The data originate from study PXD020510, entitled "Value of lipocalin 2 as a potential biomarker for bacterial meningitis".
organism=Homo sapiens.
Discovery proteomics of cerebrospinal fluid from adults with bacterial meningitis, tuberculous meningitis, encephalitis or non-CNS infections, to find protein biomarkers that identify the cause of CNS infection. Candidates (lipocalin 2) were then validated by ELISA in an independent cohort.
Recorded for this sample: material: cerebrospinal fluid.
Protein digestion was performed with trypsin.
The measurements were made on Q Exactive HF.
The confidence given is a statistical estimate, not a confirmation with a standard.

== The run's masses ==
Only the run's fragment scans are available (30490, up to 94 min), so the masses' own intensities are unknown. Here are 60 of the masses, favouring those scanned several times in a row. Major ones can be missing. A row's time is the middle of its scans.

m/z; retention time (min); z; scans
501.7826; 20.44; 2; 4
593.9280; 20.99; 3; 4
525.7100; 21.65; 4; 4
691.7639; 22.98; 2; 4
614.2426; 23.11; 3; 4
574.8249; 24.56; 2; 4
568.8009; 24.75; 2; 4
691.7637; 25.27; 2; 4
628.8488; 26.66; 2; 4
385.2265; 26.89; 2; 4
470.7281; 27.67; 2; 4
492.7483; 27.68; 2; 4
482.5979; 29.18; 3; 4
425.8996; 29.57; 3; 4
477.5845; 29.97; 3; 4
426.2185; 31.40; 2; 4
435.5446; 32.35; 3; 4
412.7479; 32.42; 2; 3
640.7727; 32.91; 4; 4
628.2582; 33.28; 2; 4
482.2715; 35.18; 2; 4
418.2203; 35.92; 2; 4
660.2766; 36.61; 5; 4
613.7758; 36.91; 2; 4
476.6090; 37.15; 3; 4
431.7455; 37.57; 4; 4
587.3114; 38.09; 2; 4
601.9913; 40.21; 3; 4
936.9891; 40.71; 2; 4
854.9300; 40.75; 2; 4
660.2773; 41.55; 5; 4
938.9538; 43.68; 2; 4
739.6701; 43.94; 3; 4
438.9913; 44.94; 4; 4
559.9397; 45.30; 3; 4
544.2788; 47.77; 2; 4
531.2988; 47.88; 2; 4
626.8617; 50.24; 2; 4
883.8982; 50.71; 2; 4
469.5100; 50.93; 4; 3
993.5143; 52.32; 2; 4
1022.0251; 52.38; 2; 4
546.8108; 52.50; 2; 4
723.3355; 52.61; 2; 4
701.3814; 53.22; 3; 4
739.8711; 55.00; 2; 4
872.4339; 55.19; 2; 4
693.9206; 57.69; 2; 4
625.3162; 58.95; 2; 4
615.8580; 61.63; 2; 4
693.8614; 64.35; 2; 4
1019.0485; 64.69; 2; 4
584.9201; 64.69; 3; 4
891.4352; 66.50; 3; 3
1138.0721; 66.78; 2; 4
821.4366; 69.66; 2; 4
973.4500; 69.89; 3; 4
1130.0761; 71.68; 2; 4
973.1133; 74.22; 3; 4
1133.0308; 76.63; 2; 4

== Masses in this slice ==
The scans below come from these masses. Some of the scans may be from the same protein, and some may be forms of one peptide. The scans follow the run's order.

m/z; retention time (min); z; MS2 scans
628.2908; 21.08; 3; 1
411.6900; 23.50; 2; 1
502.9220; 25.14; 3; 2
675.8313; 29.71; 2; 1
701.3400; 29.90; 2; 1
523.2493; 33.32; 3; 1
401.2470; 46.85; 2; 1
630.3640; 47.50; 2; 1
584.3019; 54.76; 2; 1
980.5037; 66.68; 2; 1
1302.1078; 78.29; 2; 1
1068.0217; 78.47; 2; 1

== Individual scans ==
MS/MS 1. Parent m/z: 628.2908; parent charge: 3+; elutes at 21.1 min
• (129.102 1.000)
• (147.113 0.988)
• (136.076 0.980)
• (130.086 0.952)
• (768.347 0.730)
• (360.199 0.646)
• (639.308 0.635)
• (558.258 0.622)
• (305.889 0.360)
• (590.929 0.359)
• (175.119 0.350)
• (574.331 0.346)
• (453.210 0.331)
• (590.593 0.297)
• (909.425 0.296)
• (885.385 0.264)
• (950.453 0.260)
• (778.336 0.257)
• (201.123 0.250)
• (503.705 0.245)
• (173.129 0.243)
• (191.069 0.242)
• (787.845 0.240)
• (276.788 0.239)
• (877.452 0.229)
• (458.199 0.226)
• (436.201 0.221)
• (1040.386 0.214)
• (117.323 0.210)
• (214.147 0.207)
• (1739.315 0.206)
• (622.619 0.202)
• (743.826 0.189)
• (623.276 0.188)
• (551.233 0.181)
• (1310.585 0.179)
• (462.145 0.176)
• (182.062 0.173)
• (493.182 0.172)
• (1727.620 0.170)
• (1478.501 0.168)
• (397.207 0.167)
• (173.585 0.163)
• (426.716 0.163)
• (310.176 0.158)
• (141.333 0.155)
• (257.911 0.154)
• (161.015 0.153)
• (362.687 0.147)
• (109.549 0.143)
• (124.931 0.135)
Fragment ions:
y1-H2O	129.102
y1-NH3	130.086
imm Y	136.076
y1	147.113
a2	173.129
b2	201.123
y2	310.176
y3	397.207
y9-H2O(2+)	503.705
b10(2+)	558.258
y16(3+)	590.593
y16(3+)+i	590.929
precursor-NH3(3+)	622.619
y6	639.308
b14(2+)	743.826
y7	768.347
b15-H2O(2+)	778.336
y16(2+)	885.385
Rank 1: ISCTIANRCH[+15.9949]EGGQSYK
Confidence: 30%

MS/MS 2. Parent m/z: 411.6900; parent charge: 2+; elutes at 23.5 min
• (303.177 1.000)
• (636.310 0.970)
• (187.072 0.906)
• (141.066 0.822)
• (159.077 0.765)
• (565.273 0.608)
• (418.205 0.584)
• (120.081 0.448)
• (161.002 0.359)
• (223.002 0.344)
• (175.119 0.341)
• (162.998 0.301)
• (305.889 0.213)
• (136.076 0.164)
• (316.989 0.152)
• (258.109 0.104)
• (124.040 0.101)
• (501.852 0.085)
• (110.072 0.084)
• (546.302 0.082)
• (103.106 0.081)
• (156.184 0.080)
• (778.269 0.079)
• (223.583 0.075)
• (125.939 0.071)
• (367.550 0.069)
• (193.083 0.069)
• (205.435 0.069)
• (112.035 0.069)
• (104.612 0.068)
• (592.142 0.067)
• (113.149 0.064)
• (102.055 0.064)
Fragment ions:
imm E	102.055
imm F	120.081
a2	159.077
y1	175.119
b2	187.072
b3	258.109
y3	303.177
y4	418.205
y5	565.273
y6	636.310
Rank 1: GEAFDGAR
Confidence: 99%

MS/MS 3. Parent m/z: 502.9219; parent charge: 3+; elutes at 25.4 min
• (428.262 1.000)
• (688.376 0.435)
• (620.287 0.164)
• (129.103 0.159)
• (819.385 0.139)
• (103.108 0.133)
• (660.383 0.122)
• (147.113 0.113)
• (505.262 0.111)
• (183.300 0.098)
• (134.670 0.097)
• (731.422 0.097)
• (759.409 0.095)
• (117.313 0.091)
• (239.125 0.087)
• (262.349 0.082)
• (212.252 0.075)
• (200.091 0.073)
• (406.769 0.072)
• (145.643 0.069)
Fragment ions:
y1-H2O	129.103
y1	147.113
b4	428.262
y4	505.262
y5	620.287
a6	660.383
b6	688.376
a7	731.422
b7	759.409
y7	819.385
Rank 1: RSLAPYAQDTQEK
Confidence: 99%

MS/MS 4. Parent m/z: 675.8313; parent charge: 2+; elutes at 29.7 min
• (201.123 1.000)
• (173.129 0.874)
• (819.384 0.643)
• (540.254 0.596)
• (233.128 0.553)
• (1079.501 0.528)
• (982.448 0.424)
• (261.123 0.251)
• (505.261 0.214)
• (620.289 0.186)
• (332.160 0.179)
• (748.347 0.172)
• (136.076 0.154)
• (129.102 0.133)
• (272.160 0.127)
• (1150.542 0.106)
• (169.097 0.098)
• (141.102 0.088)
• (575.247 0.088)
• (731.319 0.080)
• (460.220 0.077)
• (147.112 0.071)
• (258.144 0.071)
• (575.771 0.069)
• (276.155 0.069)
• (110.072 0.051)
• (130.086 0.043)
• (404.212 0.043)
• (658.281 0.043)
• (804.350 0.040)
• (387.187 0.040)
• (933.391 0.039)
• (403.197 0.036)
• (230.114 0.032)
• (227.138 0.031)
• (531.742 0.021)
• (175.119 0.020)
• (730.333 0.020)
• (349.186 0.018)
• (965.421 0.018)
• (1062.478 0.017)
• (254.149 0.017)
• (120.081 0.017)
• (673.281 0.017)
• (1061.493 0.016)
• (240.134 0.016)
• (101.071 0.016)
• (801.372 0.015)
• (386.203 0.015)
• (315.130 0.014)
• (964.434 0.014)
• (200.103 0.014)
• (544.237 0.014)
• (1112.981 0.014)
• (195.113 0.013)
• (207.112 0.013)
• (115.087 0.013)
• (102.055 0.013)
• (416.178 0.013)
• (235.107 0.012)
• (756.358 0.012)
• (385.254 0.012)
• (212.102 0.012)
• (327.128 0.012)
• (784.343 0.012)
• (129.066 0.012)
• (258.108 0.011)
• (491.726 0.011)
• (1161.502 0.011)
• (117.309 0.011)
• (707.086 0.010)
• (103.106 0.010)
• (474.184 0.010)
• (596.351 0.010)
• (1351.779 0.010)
Compared with scan 3, this peptide measures about 156.10 Da lighter. Recurring here: that scan's y1, y4, y5 and y7. Moved by the same mass: that scan's b4 to 272.160 (b3 here).
Fragment ions:
imm Q	101.071
imm E	102.055
y1-H2O	129.102
y1-NH3	130.086
imm Y	136.076
internal AP-CO	141.102
y1	147.112
internal AP	169.097
a2	173.129
internal AQ	200.103
b2	201.123
internal YA-CO	207.112
internal TQ-H2O	212.102
internal TQ	230.114
internal PY-CO	233.128
internal YA	235.107
b3-H2O	254.149
internal QE	258.108
y2-H2O	258.144
internal PY	261.123
b3	272.160
y2	276.155
internal AQD	315.130
internal APY	332.160
y3-H2O	386.203
y3-NH3	387.187
internal APYA	403.197
y3	404.212
internal AQDT	416.178
internal PYAQ	460.220
internal DTQE	474.184
y8(2+)	491.726
y4	505.261
y9-NH3(2+)	531.742
y9(2+)	540.254
internal PYAQD	575.247
y10(2+)	575.771
y5	620.289
y6-H2O	730.333
y6-NH3	731.319
y6	748.347
y7-H2O	801.372
y7	819.384
y8-H2O	964.434
y8-NH3	965.421
y8	982.448
y9-H2O	1061.493
y9-NH3	1062.478
y9	1079.501
y10	1150.542
Rank 1: SLAPYAQDTQEK
Confidence: 99%

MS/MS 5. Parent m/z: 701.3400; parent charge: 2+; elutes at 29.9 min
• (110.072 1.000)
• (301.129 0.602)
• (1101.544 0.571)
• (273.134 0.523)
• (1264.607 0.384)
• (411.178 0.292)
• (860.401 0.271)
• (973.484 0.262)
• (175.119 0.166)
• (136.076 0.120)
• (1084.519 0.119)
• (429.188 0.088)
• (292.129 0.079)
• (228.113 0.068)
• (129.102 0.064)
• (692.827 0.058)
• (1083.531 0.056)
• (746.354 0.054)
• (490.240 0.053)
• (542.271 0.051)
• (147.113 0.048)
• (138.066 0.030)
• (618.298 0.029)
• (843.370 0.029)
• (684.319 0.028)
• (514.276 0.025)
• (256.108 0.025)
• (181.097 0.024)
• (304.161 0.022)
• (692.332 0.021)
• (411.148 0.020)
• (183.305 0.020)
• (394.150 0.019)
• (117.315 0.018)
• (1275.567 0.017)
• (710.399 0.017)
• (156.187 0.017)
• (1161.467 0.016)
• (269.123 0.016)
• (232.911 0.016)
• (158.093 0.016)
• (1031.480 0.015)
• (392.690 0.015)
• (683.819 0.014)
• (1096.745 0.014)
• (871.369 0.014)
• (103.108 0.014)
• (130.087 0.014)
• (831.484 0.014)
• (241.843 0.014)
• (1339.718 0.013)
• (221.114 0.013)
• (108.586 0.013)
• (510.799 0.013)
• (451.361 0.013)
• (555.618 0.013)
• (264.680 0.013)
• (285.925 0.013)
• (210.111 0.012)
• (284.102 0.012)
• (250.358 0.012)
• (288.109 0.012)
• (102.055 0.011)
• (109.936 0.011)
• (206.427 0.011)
Fragment ions:
imm E	102.055
imm H	110.072
imm Y	136.076
y1-NH3	158.093
y1	175.119
a2	273.134
internal YQ	292.129
b2	301.129
y2	304.161
b6(2+)	392.690
b3-H2O	411.178
b3	429.188
y3	490.240
a4	514.276
b4	542.271
y4	618.298
precursor-H2O(2+)	692.332
precursor-NH3(2+)	692.827
y5	746.354
y6-NH3	843.370
y6	860.401
y7	973.484
y8-H2O	1083.531
y8-NH3	1084.519
y8	1101.544
y9	1264.607
Rank 1: HYQINQQWER
Confidence: 99%

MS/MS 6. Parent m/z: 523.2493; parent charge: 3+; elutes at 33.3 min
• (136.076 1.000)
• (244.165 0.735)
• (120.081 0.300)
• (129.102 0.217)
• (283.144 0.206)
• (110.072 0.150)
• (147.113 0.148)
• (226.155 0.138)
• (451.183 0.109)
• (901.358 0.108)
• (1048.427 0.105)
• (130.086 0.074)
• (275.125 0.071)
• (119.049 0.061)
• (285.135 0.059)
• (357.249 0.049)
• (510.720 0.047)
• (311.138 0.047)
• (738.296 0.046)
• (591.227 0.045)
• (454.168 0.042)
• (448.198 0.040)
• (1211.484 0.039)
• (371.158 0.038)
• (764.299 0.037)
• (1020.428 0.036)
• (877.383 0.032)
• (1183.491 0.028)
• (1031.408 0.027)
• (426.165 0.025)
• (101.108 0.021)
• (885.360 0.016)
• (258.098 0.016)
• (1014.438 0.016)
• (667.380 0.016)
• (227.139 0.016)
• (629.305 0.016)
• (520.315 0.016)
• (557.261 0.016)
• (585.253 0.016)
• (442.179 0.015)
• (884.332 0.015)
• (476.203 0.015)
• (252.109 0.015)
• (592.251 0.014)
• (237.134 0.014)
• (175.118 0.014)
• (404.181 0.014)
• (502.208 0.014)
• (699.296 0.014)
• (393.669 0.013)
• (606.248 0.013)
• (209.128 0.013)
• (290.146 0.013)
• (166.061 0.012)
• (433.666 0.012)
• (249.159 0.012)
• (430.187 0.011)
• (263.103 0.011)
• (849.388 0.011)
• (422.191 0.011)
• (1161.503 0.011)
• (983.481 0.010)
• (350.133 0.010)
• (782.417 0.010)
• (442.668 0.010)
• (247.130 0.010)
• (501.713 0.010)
Fragment ions:
imm K	101.108
imm H	110.072
imm F	120.081
y1-H2O	129.102
y1-NH3	130.086
imm Y	136.076
y1	147.113
y2-H2O	226.155
y2-NH3	227.139
y2	244.165
internal HH-CO	247.130
internal HN	252.109
internal DF	263.103
internal HH	275.125
a2	283.144
internal FH	285.135
b2	311.138
internal SDF	350.133
y3	357.249
b6(2+)	393.669
internal FHH	422.191
internal DFY	426.165
b3-H2O	430.187
b7-H2O(2+)	442.179
b7-NH3(2+)	442.668
b3	448.198
b7(2+)	451.183
internal HNSD	454.168
internal HHNS	476.203
y4	520.315
a4	557.261
b4	585.253
b9(2+)	606.248
y10(2+)	629.305
y5	667.380
b5	699.296
b7-NH3	884.332
b7	901.358
y8	983.481
a8	1020.428
b8-NH3	1031.408
b8	1048.427
a9	1183.491
b9	1211.484
Rank 1: YFHHNSDFYIPK
Confidence: 99%

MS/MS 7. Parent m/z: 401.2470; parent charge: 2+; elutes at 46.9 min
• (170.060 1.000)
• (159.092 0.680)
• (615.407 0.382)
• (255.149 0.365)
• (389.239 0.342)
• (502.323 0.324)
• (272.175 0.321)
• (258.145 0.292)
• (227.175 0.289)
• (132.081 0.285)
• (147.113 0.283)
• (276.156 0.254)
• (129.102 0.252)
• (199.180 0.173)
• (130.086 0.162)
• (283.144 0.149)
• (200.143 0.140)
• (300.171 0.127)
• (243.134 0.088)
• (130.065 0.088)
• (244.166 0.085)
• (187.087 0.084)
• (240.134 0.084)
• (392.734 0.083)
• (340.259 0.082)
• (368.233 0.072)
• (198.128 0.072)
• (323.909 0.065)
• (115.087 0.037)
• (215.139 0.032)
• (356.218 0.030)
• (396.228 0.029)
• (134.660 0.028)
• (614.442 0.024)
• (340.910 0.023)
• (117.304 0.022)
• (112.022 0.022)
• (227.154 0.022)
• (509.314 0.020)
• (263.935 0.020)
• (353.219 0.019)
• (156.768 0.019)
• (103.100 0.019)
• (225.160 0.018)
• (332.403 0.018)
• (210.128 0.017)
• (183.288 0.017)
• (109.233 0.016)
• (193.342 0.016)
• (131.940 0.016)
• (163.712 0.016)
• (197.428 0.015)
Fragment ions:
imm W	159.092
y3-H2O	258.145
a2	272.175
y3	276.156
b2	300.171
internal LLI	340.259
y4	389.239
precursor-NH3(2+)	392.734
y5	502.323
y6	615.407
Rank 1: WLLIGSL
Confidence: 25%
Other contenders: WLLLGSL, probability 25%; WLLLGSI, probability 25%; WILLGSL, probability 25%
Mass alone cannot separate the I and L versions.

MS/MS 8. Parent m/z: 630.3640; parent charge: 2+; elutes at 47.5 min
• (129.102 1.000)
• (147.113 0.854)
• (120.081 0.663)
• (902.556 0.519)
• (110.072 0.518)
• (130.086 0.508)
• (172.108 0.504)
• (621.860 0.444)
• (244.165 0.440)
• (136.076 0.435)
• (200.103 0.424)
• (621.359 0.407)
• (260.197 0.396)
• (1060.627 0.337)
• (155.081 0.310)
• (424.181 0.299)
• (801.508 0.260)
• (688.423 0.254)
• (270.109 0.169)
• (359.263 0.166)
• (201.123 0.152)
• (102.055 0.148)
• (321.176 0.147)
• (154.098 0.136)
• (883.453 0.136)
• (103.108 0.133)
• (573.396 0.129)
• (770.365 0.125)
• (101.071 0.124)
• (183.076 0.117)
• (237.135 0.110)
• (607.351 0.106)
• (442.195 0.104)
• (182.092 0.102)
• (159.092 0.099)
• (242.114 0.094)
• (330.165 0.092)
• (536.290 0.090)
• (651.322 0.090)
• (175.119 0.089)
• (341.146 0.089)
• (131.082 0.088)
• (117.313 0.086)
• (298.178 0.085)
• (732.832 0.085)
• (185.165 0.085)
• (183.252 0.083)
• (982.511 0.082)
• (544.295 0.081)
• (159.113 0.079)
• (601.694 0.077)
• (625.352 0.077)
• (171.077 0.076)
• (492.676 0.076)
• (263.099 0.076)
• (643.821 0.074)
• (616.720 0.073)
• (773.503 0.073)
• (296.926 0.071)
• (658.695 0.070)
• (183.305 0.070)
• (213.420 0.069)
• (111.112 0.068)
Fragment ions:
a1	101.071
y1-H2O	129.102
y1-NH3	130.086
y1	147.113
a2	172.108
b2-H2O	182.092
b2-NH3	183.076
b2	200.103
y2	260.197
b3-NH3	270.109
internal TLD	330.165
b4-NH3	341.146
y3	359.263
b5-NH3	442.195
y5	573.396
precursor-H2O(2+)	621.359
precursor-H2O(2+)+i	621.860
y6	688.423
b8-H2O	770.365
y7	801.508
b9-H2O	883.453
y8	902.556
b10-H2O	982.511
y10	1060.627
Rank 1: QASATLDTLVLK
Confidence: 99%

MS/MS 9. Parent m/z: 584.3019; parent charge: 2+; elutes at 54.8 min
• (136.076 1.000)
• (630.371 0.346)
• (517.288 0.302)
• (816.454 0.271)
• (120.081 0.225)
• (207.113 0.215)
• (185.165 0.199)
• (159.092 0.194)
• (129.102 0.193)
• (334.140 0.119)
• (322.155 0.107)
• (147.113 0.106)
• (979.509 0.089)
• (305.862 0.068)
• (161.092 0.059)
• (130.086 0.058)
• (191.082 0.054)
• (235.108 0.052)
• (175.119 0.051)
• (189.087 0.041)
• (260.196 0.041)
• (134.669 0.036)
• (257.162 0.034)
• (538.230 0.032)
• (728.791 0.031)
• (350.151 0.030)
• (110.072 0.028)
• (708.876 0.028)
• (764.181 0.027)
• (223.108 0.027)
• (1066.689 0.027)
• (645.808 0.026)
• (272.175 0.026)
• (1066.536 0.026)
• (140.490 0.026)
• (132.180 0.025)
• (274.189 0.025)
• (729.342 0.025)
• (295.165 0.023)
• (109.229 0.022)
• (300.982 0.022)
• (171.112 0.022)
Fragment ions:
imm Y	136.076
imm W	159.092
a2	161.092
internal IG	171.112
y1	175.119
b2	189.087
y2-NH3	257.162
y2	274.189
internal YW-CO	322.155
b3-H2O	334.140
internal YW	350.151
y4	517.288
b4	538.230
y5	630.371
y6	816.454
y7	979.509
y8	1066.536
Rank 1: TSYWIGWVR
Confidence: 99%

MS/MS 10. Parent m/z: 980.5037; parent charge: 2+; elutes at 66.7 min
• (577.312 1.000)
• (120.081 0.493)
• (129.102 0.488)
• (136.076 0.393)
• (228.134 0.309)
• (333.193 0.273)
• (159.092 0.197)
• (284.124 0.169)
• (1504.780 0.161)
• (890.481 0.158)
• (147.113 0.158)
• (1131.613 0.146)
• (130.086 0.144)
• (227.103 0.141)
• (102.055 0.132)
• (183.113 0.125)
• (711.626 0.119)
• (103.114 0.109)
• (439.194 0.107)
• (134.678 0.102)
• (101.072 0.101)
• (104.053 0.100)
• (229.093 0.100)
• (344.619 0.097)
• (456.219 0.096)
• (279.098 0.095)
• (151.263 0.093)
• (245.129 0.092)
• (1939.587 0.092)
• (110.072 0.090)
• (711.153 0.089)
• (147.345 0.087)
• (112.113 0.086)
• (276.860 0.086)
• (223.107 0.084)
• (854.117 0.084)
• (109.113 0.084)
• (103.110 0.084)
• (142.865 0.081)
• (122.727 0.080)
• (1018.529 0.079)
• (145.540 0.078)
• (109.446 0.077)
Fragment ions:
imm Q	101.072
imm E	102.055
imm F	120.081
y1-H2O	129.102
y1-NH3	130.086
y1	147.113
imm W	159.092
internal PE	227.103
b2	228.134
internal NN	229.093
internal PF	245.129
y2	333.193
b4-NH3	439.194
b4	456.219
y4	577.312
y7	890.481
y8	1018.529
y9	1131.613
y12	1504.780
Rank 1: INNNPEFLQLAEPFWK
Confidence: 99%

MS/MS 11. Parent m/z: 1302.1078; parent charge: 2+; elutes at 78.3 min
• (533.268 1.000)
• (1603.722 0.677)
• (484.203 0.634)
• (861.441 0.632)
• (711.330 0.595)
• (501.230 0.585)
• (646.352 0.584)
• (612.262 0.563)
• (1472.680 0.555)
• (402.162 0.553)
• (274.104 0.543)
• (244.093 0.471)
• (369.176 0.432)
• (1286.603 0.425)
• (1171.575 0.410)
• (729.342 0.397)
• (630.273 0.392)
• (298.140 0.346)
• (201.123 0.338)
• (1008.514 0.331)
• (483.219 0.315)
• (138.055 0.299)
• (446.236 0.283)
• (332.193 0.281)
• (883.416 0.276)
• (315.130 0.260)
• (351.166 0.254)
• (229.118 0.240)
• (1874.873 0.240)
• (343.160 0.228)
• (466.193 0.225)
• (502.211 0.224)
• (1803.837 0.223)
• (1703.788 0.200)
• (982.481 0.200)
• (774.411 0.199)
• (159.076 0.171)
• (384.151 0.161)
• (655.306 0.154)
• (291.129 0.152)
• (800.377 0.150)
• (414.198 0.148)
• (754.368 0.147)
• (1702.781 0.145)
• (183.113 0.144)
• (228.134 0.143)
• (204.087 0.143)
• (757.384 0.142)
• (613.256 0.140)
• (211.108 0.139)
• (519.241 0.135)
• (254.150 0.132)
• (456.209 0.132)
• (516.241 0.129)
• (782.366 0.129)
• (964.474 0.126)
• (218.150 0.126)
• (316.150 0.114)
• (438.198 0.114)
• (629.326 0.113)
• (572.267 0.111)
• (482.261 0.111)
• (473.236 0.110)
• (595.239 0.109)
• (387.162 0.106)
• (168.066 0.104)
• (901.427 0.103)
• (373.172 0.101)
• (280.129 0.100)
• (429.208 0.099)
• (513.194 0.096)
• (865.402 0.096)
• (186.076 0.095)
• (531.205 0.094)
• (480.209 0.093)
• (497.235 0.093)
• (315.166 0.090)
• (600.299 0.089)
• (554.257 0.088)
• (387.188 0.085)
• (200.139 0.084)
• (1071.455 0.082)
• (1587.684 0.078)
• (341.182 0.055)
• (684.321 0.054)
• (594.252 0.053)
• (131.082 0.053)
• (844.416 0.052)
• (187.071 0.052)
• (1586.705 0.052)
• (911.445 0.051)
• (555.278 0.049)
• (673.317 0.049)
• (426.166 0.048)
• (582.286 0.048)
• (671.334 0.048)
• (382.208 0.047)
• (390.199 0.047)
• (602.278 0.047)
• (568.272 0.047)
Fragment ions:
internal SA-CO	131.082
internal SA	159.076
internal AD	187.071
y2-H2O	200.139
a2	201.123
b2-H2O	211.108
y2	218.150
internal QV	228.134
b2	229.118
internal DQ	244.093
internal SAD	274.104
b3-H2O	298.140
internal ADQ	315.130
y3-NH3	315.166
b3	316.150
y3	332.193
internal DQV	343.160
b4-H2O	369.176
internal VSAD	373.172
internal SNNA	387.162
b4	387.188
internal SADQ	402.162
internal ADQV	414.198
internal DYF	426.166
y4-NH3	429.208
y4	446.236
b5-H2O	484.203
b5	502.211
y5-NH3	516.241
y5	533.268
a6	602.278
b6-H2O	612.262
y6-NH3	629.326
b6	630.273
y6	646.352
b7-H2O	711.330
b7	729.342
y7-NH3	757.384
y7	774.411
b8-H2O	782.366
b8	800.377
y8-NH3	844.416
y8	861.441
b9-H2O	883.416
b9	901.427
b10-H2O	982.481
y9	1008.514
y10	1171.575
y11	1286.603
y12	1472.680
y13-NH3	1586.705
y13	1603.722
y14	1702.781
y14+i	1703.788
y15	1803.837
y16	1874.873
Rank 1: EVSADQVATVMWDYFSQLSNNAK
Confidence: 99%

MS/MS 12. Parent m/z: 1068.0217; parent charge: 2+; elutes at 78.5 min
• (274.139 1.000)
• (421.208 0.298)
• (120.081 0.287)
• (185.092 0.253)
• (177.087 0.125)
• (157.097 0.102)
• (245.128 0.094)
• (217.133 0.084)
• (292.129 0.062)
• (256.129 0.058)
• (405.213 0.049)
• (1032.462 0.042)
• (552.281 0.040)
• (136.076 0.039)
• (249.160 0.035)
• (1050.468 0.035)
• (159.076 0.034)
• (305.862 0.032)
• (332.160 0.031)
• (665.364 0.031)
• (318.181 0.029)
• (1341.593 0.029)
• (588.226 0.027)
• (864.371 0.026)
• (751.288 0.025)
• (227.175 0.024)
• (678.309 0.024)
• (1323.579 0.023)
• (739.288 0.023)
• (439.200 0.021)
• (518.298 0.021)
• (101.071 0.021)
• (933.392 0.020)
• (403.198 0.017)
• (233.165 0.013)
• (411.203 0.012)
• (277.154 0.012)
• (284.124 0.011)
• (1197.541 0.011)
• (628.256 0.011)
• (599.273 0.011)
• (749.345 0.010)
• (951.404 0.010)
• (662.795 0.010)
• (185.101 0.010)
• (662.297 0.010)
Fragment ions:
imm Q	101.071
imm F	120.081
imm Y	136.076
internal PS-CO	157.097
y2-H2O	159.076
y2	177.087
internal PS	185.092
internal FP-CO	217.133
internal LI	227.175
internal FP	245.128
a2	249.160
y3-H2O	256.129
y3	274.139
b2	277.154
internal YQ	292.129
internal GFL	318.181
internal FPS	332.160
y4-H2O	403.198
b3	405.213
y4	421.208
internal FSGF	439.200
b6	678.309
b7	749.345
b8	864.371
b9-H2O	933.392
b9	951.404
b10-H2O	1032.462
b10	1050.468
b11	1197.541
b13-H2O	1323.579
b13	1341.593
Rank 1: IYQGSEADSVFSGFLIFPSA
Confidence: 99%

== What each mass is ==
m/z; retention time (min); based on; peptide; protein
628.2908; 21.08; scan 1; ISCTIANRCH[+15.9949]EGGQSYK (only a guess); FN1, if the peptide is right
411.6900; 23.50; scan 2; GEAFDGAR; SAA1 (or a close relative)
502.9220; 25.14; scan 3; RSLAPYAQDTQEK; APOA4
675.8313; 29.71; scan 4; SLAPYAQDTQEK; APOA4
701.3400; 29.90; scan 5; HYQINQQWER; FN1
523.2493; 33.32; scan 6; YFHHNSDFYIPK; FCGR3A
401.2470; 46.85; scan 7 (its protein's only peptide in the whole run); WLLIGSL (I or L uncertain); MANSC1 (or a close relative) (rests on one peptide)
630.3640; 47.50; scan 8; QASATLDTLVLK; LRG1
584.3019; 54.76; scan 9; TSYWIGWVR; IGHV5-51
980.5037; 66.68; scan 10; INNNPEFLQLAEPFWK; C7
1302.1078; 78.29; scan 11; EVSADQVATVMWDYFSQLSNNAK; APOA4
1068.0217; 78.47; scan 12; IYQGSEADSVFSGFLIFPSA; C1QA

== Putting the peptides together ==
- Scans 3, 4 and 11: 3 peptides of Apolipoprotein A-IV (APOA4, P06727). These scans cover residues 21-43 and 221-233 of its 396 residues.